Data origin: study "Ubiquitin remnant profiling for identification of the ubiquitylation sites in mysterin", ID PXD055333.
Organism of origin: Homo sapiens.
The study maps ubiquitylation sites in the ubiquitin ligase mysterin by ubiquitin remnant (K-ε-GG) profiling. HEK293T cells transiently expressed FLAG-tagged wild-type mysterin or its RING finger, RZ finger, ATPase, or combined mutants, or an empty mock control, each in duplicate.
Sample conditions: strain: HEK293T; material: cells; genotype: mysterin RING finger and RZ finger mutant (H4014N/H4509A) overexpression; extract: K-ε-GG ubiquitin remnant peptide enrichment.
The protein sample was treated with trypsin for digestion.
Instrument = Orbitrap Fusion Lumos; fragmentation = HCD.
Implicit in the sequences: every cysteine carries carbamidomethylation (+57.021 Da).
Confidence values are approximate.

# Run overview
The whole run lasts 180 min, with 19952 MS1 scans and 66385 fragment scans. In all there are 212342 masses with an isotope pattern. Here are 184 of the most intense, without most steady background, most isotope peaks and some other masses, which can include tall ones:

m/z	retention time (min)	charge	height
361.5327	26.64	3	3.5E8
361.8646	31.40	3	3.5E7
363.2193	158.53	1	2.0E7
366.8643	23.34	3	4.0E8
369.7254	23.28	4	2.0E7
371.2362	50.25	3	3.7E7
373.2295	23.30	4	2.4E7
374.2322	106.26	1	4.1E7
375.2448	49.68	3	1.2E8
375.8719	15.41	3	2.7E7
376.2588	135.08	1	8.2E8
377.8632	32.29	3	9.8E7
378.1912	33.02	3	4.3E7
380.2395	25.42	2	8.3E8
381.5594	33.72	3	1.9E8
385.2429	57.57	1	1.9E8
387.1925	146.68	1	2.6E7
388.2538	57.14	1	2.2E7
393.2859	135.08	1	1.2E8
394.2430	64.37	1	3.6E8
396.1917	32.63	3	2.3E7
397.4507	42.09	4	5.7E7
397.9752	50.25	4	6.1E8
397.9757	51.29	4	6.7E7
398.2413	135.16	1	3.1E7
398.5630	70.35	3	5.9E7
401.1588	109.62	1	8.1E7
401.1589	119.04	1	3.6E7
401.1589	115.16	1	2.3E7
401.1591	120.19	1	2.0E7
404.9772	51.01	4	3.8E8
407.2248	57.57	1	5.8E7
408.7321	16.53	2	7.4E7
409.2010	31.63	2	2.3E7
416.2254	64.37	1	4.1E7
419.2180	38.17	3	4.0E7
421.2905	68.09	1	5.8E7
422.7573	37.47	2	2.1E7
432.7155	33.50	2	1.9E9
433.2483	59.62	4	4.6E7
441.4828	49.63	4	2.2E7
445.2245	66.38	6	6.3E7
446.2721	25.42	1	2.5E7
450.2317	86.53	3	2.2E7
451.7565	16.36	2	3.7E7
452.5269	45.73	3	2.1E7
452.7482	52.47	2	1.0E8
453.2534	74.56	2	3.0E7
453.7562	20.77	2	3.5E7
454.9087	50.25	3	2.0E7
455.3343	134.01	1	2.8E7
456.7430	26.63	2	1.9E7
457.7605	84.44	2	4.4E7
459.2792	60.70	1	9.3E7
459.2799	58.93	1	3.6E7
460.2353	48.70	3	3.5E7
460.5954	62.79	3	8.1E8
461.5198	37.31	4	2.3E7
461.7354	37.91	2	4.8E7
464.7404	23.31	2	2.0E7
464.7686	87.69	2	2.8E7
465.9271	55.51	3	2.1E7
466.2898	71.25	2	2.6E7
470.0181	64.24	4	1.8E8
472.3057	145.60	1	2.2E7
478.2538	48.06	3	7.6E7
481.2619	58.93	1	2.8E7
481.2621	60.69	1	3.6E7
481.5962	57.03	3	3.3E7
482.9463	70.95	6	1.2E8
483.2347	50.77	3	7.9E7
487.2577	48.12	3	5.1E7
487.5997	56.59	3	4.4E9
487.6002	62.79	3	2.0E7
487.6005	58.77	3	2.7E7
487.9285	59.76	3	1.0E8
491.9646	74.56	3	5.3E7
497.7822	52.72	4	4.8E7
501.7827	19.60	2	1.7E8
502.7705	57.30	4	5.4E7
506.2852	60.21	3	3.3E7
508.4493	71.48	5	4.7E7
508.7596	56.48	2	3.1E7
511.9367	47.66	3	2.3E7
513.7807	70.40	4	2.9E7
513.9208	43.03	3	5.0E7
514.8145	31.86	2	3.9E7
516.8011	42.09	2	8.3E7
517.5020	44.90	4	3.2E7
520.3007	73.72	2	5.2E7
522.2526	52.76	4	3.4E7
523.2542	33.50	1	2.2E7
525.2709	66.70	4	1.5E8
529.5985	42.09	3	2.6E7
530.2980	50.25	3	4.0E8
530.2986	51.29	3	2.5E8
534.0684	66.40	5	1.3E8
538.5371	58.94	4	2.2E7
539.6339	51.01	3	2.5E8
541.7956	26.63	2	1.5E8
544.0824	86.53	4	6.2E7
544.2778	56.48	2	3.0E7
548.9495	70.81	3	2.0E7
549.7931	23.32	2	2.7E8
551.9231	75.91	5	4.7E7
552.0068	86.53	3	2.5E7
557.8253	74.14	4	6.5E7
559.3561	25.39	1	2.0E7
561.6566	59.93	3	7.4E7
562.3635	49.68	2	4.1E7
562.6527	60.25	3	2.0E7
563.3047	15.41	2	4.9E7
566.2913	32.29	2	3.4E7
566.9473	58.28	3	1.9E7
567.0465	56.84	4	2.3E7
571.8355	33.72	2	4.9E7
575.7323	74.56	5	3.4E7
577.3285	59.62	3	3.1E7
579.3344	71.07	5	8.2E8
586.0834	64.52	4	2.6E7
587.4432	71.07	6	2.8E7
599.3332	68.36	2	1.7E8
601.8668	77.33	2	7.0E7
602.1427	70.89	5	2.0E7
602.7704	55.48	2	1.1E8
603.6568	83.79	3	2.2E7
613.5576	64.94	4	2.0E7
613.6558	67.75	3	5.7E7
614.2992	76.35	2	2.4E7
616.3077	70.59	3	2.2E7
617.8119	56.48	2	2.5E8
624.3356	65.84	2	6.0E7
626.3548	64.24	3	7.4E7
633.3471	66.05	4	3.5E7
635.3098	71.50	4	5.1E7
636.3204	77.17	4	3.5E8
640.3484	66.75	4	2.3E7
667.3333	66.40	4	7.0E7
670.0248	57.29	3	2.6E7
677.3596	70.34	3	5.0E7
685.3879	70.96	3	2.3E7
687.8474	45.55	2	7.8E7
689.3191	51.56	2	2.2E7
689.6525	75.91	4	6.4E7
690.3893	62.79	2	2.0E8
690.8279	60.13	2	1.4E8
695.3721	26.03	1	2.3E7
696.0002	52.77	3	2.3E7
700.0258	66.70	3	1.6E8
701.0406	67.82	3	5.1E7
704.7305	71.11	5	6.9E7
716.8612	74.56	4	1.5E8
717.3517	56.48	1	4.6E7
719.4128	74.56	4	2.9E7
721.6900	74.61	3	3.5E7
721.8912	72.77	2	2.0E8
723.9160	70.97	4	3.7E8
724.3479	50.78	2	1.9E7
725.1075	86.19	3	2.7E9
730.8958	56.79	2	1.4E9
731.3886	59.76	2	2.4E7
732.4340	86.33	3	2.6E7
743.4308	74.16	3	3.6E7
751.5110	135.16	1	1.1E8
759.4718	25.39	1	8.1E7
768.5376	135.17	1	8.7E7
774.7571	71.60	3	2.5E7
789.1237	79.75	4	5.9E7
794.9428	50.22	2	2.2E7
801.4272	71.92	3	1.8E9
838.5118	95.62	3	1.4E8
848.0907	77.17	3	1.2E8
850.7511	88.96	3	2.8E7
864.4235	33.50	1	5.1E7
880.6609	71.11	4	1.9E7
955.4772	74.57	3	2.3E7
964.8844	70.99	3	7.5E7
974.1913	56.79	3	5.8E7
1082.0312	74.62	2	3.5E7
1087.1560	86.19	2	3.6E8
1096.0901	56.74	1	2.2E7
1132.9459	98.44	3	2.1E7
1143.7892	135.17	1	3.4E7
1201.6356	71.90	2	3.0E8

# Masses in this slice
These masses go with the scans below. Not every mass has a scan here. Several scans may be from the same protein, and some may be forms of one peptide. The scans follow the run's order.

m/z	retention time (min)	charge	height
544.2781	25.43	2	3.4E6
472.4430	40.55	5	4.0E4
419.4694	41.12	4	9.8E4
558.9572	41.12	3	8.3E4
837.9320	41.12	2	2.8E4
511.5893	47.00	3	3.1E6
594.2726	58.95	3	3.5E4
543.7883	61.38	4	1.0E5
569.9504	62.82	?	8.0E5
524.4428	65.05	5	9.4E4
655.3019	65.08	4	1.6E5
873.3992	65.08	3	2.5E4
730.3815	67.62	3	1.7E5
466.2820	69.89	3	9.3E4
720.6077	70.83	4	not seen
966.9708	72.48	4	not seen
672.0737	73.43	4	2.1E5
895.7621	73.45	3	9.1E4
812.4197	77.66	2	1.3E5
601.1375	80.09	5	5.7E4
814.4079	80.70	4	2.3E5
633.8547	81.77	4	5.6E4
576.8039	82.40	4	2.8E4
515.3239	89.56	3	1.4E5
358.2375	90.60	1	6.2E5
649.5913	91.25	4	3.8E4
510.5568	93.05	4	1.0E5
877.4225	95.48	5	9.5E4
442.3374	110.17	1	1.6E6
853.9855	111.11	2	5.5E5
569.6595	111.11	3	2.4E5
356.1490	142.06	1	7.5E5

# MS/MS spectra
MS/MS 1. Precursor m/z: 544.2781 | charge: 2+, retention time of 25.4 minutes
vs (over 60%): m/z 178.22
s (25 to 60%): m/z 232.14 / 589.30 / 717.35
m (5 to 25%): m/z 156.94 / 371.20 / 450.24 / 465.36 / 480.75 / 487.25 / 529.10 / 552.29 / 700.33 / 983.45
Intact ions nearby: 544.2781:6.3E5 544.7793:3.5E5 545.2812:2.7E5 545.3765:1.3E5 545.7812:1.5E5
Top hit: K[+114.0429]QQGPKNSS
Confidence: more likely than not
Peak annotations:
| m/z | ion |
|---|---|
| 589.30 | y6 |
| 717.35 | y7 |
| 371.20 | b2 |
| 700.33 | y7-NH3 |

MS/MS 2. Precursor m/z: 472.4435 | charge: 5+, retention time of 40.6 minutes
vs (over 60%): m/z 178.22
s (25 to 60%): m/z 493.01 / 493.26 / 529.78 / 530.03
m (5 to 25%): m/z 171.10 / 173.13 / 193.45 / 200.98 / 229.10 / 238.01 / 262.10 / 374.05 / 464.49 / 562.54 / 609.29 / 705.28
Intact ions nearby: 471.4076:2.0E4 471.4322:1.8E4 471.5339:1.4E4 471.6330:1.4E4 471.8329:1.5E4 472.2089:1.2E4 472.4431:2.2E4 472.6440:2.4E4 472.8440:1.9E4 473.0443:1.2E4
Top hit: no confident match

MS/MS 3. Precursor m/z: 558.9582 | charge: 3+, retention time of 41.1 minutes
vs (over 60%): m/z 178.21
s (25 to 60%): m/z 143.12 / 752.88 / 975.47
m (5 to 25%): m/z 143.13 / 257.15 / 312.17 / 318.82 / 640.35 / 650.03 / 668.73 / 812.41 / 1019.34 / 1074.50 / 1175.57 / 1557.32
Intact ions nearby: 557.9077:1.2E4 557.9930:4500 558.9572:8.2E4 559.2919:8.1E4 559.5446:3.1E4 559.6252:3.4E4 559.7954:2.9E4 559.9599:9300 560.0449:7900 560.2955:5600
Top hit: AVSK[+114.0429]TVYGDQSLHR
Confidence: highly likely
Peak annotations:
| m/z | ion |
|---|---|
| 312.17 | y2 |
| 640.35 | y5 |
| 812.41 | y7 |
| 975.47 | y8 |
| 1175.57 | y10 |
| 752.88 | y12 2+ |
| 143.12 | a2 |

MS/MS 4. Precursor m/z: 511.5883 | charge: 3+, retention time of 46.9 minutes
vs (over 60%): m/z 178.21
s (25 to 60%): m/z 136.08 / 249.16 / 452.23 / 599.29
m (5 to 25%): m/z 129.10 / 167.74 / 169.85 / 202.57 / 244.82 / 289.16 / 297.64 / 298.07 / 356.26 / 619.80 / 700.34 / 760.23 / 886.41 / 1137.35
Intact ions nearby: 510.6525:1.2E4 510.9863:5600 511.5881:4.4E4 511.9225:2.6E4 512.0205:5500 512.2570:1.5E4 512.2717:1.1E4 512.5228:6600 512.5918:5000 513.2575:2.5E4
Top hit: IYQK[+114.0429]DATFYNR
Confidence: almost certain
Peak annotations:
| m/z | ion |
|---|---|
| 289.16 | y2 |
| 452.23 | y3 |
| 599.29 | y4 |
| 700.34 | y5 |
| 886.41 | y7 |
| 619.80 | y9-H2O 2+ |
| 249.16 | a2 |
| 136.08 | imm. Y |

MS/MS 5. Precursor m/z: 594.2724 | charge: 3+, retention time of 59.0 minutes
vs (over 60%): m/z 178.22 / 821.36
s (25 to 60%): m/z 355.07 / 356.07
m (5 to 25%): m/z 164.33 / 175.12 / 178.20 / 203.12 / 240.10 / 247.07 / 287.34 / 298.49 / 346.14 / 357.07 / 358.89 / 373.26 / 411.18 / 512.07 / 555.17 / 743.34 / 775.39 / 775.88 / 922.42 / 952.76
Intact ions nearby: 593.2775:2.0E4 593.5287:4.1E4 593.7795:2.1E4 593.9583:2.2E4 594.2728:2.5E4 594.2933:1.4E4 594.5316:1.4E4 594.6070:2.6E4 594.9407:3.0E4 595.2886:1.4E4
Top hit: MDVVDGK[+114.0429]TPMSAEMR
Confidence: highly likely
Peak annotations:
| m/z | ion |
|---|---|
| 175.12 | y1 |
| 821.36 | y7 |
| 411.18 | y7 2+ |
| 922.42 | y8 |
| 247.07 | b2 |
| 346.14 | b3 |

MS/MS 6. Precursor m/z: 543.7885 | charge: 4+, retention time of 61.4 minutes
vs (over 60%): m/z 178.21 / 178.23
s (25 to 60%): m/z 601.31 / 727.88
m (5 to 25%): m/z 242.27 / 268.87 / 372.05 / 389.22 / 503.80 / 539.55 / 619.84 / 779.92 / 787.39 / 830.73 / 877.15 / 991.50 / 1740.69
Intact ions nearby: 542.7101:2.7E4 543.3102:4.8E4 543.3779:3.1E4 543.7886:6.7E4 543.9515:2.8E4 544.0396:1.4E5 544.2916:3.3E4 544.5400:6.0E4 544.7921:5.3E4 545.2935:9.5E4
Top hit: RLLQEHSGIFGFSVSHTTR
Confidence: highly likely
Peak annotations:
| m/z | ion |
|---|---|
| 601.31 | y5 |
| 787.39 | y7 |
| 991.50 | y9 |
| 389.22 | b6 2+ |
| 619.84 | b11 2+ |
| 727.88 | b13-H2O 2+ |

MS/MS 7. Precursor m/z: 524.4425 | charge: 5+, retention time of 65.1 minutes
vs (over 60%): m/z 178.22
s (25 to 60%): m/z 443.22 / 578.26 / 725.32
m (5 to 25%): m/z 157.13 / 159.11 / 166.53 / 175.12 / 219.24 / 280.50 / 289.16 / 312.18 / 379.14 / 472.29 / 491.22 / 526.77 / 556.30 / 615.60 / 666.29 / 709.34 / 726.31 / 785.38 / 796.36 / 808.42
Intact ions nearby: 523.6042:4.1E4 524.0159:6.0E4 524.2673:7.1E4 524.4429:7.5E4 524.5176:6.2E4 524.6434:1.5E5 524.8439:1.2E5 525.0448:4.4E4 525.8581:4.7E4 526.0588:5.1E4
Top hit: ALK[+114.0429]GQYNFDHPDAFDNDLMHR
Confidence: highly likely
Peak annotations:
| m/z | ion |
|---|---|
| 175.12 | y1 |
| 312.18 | y2 |
| 443.22 | y3 |
| 556.30 | y4 |
| 785.38 | y6 |
| 725.32 | y12-H2O 2+ |
| 157.13 | a2 |

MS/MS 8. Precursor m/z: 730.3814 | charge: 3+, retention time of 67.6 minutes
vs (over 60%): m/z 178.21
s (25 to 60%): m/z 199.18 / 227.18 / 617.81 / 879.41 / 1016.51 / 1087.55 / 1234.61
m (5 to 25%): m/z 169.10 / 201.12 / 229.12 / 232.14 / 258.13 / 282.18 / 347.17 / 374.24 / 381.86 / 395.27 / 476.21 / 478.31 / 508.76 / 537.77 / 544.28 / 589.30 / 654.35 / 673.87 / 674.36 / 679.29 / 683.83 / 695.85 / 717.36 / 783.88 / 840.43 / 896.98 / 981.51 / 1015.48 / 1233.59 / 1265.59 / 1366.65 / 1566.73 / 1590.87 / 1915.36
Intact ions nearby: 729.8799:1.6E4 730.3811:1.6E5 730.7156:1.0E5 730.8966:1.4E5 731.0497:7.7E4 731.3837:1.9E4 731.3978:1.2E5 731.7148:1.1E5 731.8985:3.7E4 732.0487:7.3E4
Top hit: IDPALLTVTSGK[+114.0429]SIDDNSTK
Confidence: highly likely
Peak annotations:
| m/z | ion |
|---|---|
| 679.29 | y6 |
| 879.41 | y8 |
| 1265.59 | y11 |
| 1366.65 | y12 |
| 683.83 | y12 2+ |
| 783.88 | y14 2+ |
| 840.43 | y15 2+ |
| 896.98 | y16 2+ |
| 654.35 | y18 3+ |
| 229.12 | b2 |
| 201.12 | a2 |

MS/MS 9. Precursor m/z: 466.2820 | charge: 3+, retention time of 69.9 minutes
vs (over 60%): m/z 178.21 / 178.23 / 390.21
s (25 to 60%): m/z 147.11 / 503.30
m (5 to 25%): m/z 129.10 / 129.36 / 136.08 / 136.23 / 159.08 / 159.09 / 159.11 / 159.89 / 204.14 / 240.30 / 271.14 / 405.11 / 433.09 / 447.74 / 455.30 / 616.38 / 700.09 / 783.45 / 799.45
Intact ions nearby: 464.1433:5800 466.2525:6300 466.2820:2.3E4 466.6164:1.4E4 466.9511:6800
Top hit: IK[+114.0429]VPTQIIWGK
Confidence: almost certain
Peak annotations:
| m/z | ion |
|---|---|
| 147.11 | y1 |
| 204.14 | y2 |
| 390.21 | y3 |
| 503.30 | y4 |
| 616.38 | y5 |
| 455.30 | b3 |
| 129.10 | y1-H2O |
| 159.09 | imm. W |

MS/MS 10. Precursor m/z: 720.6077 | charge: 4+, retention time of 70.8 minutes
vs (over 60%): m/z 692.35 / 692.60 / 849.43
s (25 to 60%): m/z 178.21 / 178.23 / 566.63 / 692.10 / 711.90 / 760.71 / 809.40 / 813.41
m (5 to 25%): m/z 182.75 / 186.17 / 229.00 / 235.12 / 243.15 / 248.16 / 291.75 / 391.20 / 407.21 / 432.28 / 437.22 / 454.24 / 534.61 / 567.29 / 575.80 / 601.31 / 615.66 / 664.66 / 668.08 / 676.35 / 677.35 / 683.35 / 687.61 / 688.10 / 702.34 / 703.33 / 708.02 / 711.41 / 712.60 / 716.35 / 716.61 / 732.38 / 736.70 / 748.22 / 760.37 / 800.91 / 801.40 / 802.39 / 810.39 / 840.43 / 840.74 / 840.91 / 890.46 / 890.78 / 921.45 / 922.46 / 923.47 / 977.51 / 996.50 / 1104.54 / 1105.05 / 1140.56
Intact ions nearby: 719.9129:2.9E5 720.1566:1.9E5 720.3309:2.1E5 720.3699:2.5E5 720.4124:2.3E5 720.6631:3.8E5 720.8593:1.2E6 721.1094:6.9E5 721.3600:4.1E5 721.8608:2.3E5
Top hit: NPK[+114.0429]FASEFFPHVVDVTHHEDALTK
Confidence: almost certain
Peak annotations:
| m/z | ion |
|---|---|
| 248.16 | y2 |
| 432.28 | y4 |
| 676.35 | y6 |
| 813.41 | y7 |
| 407.21 | y7 2+ |
| 575.80 | y10 2+ |
| 732.38 | y13 2+ |
| 800.91 | y14 2+ |
| 849.43 | y15 2+ |
| 566.63 | y15 3+ |
| 615.66 | y16 3+ |
| 996.50 | y17 2+ |
| 664.66 | y17 3+ |
| 1104.54 | y19 2+ |
| 736.70 | y19 3+ |
| 760.37 | y20 3+ |
| 809.40 | y21 3+ |
| 922.46 | y23 3+ |
| 692.10 | y23 4+ |
| 454.24 | b3 |
| 601.31 | b4 |
| 567.29 | y10-NH3 2+ |
| 840.43 | y15-H2O 2+ |
| 840.91 | y15-NH3 2+ |
| 437.22 | b3-NH3 |
| 716.35 | precursor-NH3 4+ |
| 692.35 | y23 4+ 13C |
| 692.60 | y23 4+ 13C2 |
| 716.61 | precursor-NH3 4+ 13C |
| 760.71 | y20 3+ 13C |
| 1105.05 | y19 2+ 13C |

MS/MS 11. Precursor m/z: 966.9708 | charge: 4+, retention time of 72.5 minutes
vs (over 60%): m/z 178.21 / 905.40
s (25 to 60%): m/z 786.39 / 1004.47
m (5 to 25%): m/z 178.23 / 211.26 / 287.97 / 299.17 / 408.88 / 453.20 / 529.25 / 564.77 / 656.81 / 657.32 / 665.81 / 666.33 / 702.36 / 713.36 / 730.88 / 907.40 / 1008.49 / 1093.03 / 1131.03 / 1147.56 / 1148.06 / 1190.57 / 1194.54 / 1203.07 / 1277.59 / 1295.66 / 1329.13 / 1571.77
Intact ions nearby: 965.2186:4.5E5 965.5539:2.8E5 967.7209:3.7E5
Top hit: DVFHNHGIHATTIQPEFASVGSK[+114.0429]SSVVPCELACR
Confidence: highly likely
Peak annotations:
| m/z | ion |
|---|---|
| 905.40 | y7 |
| 453.20 | y7 2+ |
| 1004.47 | y8 |
| 1190.57 | y10 |
| 1277.59 | y11 |
| 1147.56 | y20 2+ |
| 529.25 | b9 2+ |
| 564.77 | b10 2+ |
| 665.81 | b12 2+ |
| 1571.77 | b14 |
| 786.39 | b14 2+ |
| 1008.49 | b18 2+ |
| 1203.07 | y21-NH3 2+ |
| 656.81 | b12-H2O 2+ |
| 657.32 | b12-NH3 2+ |
| 713.36 | b13-H2O 2+ |
| 1093.03 | b20-NH3 2+ |
| 1329.13 | b24-H2O 2+ |
| 1148.06 | y20 2+ 13C |

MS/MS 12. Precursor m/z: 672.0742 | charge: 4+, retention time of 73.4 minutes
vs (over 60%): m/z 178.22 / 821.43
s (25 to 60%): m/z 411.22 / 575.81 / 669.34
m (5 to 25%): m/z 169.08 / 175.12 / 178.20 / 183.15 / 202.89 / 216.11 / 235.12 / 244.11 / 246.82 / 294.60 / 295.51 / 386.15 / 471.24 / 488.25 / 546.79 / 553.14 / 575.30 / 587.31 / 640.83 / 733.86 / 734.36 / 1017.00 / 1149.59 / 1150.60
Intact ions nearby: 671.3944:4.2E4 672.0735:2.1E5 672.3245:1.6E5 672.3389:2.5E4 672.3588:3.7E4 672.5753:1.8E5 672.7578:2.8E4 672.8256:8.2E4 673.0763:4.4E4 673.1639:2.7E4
Top hit: GWEK[+114.0429]SQFLEEGMGGTIPHVSPER
Confidence: highly likely
Peak annotations:
| m/z | ion |
|---|---|
| 175.12 | y1 |
| 488.25 | y4 |
| 587.31 | y5 |
| 821.43 | y7 |
| 411.22 | y7 2+ |
| 546.79 | y10 2+ |
| 1149.59 | y11 |
| 575.30 | y11 2+ |
| 640.83 | y12 2+ |
| 669.34 | y13 2+ |
| 733.86 | y14 2+ |
| 244.11 | b2 |
| 216.11 | a2 |
| 235.12 | internal-PH |
| 575.81 | y11 2+ 13C |
| 734.36 | y14 2+ 13C |
| 1150.60 | y11 13C |

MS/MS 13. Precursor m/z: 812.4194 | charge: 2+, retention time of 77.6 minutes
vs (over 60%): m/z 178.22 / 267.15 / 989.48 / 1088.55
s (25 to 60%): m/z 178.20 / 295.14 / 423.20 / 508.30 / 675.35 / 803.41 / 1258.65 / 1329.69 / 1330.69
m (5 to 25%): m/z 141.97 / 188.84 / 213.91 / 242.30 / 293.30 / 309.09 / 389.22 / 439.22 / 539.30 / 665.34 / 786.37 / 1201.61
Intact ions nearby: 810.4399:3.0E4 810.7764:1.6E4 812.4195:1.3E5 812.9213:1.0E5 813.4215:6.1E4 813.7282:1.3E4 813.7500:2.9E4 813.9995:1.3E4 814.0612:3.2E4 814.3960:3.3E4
Top hit: FFAGIVWQHVYEK
Confidence: almost certain
Peak annotations:
| m/z | ion |
|---|---|
| 439.22 | y3 |
| 675.35 | y5 |
| 803.41 | y6 |
| 989.48 | y7 |
| 1088.55 | y8 |
| 1258.65 | y10 |
| 1329.69 | y11 |
| 665.34 | y11 2+ |
| 295.14 | b2 |
| 423.20 | b4 |
| 786.37 | y6-NH3 |
| 267.15 | a2 |
| 389.22 | internal-FAGI |
| 1330.69 | y11 13C |

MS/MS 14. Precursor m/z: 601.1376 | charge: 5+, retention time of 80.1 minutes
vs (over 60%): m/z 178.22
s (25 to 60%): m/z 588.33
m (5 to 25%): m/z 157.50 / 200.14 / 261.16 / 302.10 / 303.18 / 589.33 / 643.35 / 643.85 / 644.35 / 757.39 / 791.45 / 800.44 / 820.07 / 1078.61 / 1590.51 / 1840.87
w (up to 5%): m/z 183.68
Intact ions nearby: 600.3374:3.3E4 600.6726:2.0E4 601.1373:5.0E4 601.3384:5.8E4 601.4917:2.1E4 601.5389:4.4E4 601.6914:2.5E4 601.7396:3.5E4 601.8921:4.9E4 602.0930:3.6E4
Top hit: NIK[+114.0429]ATDLRPIYISVQPPSLHVLEQR
Confidence: highly likely
Peak annotations:
| m/z | ion |
|---|---|
| 303.18 | y2 |
| 1078.61 | y9 |
| 588.33 | y10 2+ |
| 589.33 | y15 3+ |
| 757.39 | b6 |
| 800.44 | b13 2+ |
| 643.35 | y11-H2O 2+ |
| 643.85 | y11-NH3 2+ |
| 791.45 | b13-H2O 2+ |
| 200.14 | a2 |
| 644.35 | y11-NH3 2+ 13C |

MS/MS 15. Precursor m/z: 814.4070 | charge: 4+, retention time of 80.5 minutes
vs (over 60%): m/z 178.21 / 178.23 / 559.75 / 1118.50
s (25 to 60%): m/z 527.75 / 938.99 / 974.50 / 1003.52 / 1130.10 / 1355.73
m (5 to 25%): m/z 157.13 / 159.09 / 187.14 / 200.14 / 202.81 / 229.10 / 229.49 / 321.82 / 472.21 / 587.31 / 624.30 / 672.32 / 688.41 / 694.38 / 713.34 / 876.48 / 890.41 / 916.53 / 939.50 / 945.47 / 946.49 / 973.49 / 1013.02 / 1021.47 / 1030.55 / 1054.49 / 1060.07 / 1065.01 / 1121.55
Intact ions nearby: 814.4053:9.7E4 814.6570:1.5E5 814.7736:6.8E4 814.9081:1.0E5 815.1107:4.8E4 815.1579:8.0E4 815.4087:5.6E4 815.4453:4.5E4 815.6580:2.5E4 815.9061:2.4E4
Top hit: NIGSNRPLSPHITIYSWSLPMAM[+15.9949]SICHR
Confidence: about even
Also possible: NIGSNRPLSPHITIYSWSLPM[+15.9949]AMSICHR (less likely)
Peak annotations, assuming the first:
| m/z | ion |
|---|---|
| 472.21 | y3 |
| 672.32 | y5 |
| 890.41 | y7 |
| 1118.50 | y9 |
| 559.75 | y9 2+ |
| 939.50 | b9 |
| 587.31 | b11 2+ |
| 694.38 | b13 2+ |
| 527.75 | y9-CH4SO 2+ |
| 1003.52 | b18-H2O 2+ |
| 1060.07 | b19-H2O 2+ |
| 200.14 | a2 |
| 159.09 | imm. W |

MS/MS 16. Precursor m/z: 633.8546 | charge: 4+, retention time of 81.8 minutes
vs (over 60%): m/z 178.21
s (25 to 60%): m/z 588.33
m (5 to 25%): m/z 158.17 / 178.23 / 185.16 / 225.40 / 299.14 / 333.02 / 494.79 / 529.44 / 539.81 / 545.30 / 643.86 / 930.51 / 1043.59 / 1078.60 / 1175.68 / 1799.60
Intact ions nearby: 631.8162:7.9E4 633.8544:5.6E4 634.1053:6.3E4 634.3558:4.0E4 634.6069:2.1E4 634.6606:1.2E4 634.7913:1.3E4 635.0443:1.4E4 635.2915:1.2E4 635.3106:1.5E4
Top hit: ATDLRPIYISVQPPSLHVLEQR
Confidence: about even
Peak annotations:
| m/z | ion |
|---|---|
| 545.30 | y4 |
| 1078.60 | y9 |
| 539.81 | y9 2+ |
| 1175.68 | y10 |
| 588.33 | y10 2+ |
| 930.51 | b8 |
| 1043.59 | b9 |
| 643.86 | y11-NH3 2+ |

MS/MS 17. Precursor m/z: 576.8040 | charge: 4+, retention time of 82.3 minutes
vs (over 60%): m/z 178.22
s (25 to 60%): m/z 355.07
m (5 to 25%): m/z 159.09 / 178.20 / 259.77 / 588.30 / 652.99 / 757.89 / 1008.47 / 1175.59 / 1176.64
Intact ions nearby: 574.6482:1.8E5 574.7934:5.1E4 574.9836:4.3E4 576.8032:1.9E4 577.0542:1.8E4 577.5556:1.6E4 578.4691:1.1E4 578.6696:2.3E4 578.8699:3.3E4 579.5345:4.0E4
Top hit: VVK[+114.0429]YWPEISSSHGFLVWR
Confidence: about even
Peak annotations:
| m/z | ion |
|---|---|
| 1175.59 | y10 |
| 588.30 | y10 2+ |
| 757.89 | y13 2+ |
| 159.09 | imm. W |

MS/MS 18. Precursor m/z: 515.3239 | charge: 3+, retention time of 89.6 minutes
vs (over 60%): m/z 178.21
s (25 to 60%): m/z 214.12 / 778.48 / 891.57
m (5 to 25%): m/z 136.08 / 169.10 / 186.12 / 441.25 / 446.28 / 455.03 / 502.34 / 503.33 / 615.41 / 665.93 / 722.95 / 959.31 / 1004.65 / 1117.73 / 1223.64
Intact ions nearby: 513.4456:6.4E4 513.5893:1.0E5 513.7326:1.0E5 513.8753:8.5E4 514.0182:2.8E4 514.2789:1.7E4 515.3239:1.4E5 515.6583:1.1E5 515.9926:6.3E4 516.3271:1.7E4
Top hit: VNVNLLIYLLNKK
Confidence: almost certain
Peak annotations:
| m/z | ion |
|---|---|
| 502.34 | y4 |
| 615.41 | y5 |
| 778.48 | y6 |
| 891.57 | y7 |
| 446.28 | y7 2+ |
| 1004.65 | y8 |
| 1117.73 | y9 |
| 665.93 | y11 2+ |
| 722.95 | y12 2+ |
| 214.12 | b2 |
| 186.12 | a2 |
| 441.25 | internal-NVNL |
| 136.08 | imm. Y |

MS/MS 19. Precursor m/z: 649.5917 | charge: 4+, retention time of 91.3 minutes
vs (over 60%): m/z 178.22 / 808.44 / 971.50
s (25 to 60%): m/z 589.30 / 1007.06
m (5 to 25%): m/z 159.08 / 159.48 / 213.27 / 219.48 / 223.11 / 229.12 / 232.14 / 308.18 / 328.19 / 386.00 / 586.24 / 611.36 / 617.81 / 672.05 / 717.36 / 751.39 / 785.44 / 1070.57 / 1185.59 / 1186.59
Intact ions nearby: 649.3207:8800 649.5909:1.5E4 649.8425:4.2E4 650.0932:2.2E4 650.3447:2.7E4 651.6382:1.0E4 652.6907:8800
Top hit: not identified

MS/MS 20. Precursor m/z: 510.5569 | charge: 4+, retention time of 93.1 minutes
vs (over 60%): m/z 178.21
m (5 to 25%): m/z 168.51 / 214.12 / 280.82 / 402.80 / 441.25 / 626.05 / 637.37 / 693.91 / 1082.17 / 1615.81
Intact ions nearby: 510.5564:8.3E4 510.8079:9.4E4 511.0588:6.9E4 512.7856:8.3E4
Top hit: VNVNLLIYLLNKKFYGK
Confidence: about even
Peak annotations:
| m/z | ion |
|---|---|
| 637.37 | y10 2+ |
| 693.91 | y11 2+ |
| 214.12 | b2 |
| 441.25 | internal-NVNL |

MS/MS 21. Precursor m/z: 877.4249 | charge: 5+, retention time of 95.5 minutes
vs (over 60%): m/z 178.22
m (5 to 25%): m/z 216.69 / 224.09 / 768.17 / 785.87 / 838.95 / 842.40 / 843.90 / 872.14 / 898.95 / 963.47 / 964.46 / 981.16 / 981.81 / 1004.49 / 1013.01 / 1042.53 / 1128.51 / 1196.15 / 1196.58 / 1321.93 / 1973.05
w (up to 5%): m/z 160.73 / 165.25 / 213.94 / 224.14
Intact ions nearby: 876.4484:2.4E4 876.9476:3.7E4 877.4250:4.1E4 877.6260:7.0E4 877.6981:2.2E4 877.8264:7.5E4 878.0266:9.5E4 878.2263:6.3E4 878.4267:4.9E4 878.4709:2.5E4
Top hit: QDQVLDVSGADMLAK[+114.0429]SIANCQVELLENCGHSVVMERPR
Confidence: about even
Peak annotations:
| m/z | ion |
|---|---|
| 785.87 | y13 2+ |
| 842.40 | y14 2+ |
| 898.95 | y15 2+ |
| 963.47 | y16 2+ |
| 1013.01 | y17 2+ |
| 1004.49 | y25 3+ |
| 1128.51 | b11 |

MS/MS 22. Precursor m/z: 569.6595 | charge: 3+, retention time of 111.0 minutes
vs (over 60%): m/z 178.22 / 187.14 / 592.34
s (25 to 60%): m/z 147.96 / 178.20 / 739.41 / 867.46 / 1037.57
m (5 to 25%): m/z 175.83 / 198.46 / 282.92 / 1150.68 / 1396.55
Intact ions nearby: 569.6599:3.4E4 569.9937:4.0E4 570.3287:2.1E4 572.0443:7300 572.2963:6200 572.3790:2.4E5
Top hit: TIWGVLGLGAFGFQLK
Confidence: highly likely
Peak annotations:
| m/z | ion |
|---|---|
| 592.34 | y5 |
| 739.41 | y6 |
| 867.46 | y8 |
| 1037.57 | y10 |
| 187.14 | a2 |

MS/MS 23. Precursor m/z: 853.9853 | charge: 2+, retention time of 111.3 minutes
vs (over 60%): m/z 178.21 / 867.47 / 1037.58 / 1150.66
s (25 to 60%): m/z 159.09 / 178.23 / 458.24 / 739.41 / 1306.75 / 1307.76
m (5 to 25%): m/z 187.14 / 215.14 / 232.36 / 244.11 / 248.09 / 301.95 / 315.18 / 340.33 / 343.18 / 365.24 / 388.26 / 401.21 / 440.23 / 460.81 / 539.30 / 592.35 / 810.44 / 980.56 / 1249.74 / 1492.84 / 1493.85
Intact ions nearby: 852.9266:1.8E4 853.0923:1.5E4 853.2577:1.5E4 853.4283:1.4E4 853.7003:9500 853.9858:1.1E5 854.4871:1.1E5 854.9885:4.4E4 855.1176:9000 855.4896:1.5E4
The same neutral mass as scan 22, in a different charge state and at about the same time. Recurring here: that scan's y5, y6, y8 and y10.
Top hit: TIWGVLGLGAFGFQLK
Confidence: almost certain
Peak annotations:
| m/z | ion |
|---|---|
| 388.26 | y3 |
| 592.35 | y5 |
| 739.41 | y6 |
| 810.44 | y7 |
| 867.47 | y8 |
| 980.56 | y9 |
| 1037.58 | y10 |
| 1150.66 | y11 |
| 1249.74 | y12 |
| 1306.75 | y13 |
| 1492.84 | y14 |
| 215.14 | b2 |
| 401.21 | b3 |
| 458.24 | b4 |
| 440.23 | b4-H2O |
| 539.30 | b5-H2O |
| 187.14 | a2 |
| 244.11 | internal-WG |
| 343.18 | internal-WGV |
| 159.09 | imm. W |
| 1307.76 | y13 13C |
| 1493.85 | y14 13C |

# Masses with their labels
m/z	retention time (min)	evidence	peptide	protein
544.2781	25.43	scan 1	K[+114.0429]QQGPKNSS (uncertain)	KRI1, if the peptide is right
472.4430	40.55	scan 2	unlabelled	-
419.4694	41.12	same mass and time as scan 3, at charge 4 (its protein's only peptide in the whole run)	AVSK[+114.0429]TVYGDQSLHR	OTUD1 (rests on one peptide)
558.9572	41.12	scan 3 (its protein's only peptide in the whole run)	AVSK[+114.0429]TVYGDQSLHR	OTUD1 (rests on one peptide)
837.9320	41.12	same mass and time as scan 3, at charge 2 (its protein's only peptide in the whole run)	AVSK[+114.0429]TVYGDQSLHR	OTUD1 (rests on one peptide)
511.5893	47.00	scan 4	IYQK[+114.0429]DATFYNR	KRI1
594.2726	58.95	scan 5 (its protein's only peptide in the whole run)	MDVVDGK[+114.0429]TPMSAEMR	PANX1 (rests on one peptide)
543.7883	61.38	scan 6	RLLQEHSGIFGFSVSHTTR	GUK1
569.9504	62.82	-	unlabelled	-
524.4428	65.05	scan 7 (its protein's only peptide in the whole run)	ALK[+114.0429]GQYNFDHPDAFDNDLMHR	UCK1 (rests on one peptide)
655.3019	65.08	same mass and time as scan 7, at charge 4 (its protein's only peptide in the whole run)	ALK[+114.0429]GQYNFDHPDAFDNDLMHR	UCK1 (rests on one peptide)
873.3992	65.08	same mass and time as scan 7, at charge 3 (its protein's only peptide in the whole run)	ALK[+114.0429]GQYNFDHPDAFDNDLMHR	UCK1 (rests on one peptide)
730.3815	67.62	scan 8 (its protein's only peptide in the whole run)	IDPALLTVTSGK[+114.0429]SIDDNSTK	NCR3LG1 (rests on one peptide)
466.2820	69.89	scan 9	IK[+114.0429]VPTQIIWGK	ABHD6
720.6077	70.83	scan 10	NPK[+114.0429]FASEFFPHVVDVTHHEDALTK	STEAP2
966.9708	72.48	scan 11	DVFHNHGIHATTIQPEFASVGSK[+114.0429]SSVVPCELACR	SLC30A1
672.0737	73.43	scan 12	GWEK[+114.0429]SQFLEEGMGGTIPHVSPER	STEAP2
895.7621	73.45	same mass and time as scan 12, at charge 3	GWEK[+114.0429]SQFLEEGMGGTIPHVSPER	STEAP2
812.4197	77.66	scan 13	FFAGIVWQHVYEK	AKT1
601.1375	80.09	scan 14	NIK[+114.0429]ATDLRPIYISVQPPSLHVLEQR	GUK1
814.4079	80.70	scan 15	NIGSNRPLSPHITIYSWSLPMAM[+15.9949]SICHR (site uncertain)	SDHC
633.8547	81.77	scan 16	ATDLRPIYISVQPPSLHVLEQR (uncertain)	GUK1, if the peptide is right
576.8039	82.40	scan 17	VVK[+114.0429]YWPEISSSHGFLVWR (uncertain)	UHRF2, if the peptide is right
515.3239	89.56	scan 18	VNVNLLIYLLNKK	IQGAP2
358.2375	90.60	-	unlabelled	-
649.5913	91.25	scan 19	unlabelled	-
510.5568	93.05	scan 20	VNVNLLIYLLNKKFYGK (uncertain)	IQGAP2, if the peptide is right
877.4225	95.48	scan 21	QDQVLDVSGADMLAK[+114.0429]SIANCQVELLENCGHSVVMERPR (uncertain)	ABHD6, if the peptide is right
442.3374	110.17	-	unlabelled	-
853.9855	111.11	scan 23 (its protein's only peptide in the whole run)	TIWGVLGLGAFGFQLK	BPNT1 (rests on one peptide)
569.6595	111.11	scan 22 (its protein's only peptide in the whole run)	TIWGVLGLGAFGFQLK	BPNT1 (rests on one peptide)
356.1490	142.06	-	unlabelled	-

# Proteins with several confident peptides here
- Scans 6 and 14: 2 peptides of Guanylate kinase (GUK1, Q16774). These scans cover residues 23-41 and 109-133 of its 197 residues. Scan 16 may belong here too.
- Scans 10 and 12: 2 peptides of Metalloreductase STEAP2 (STEAP2, Q8NFT2). These scans cover residues 62-85 and 464-486 of its 490 residues.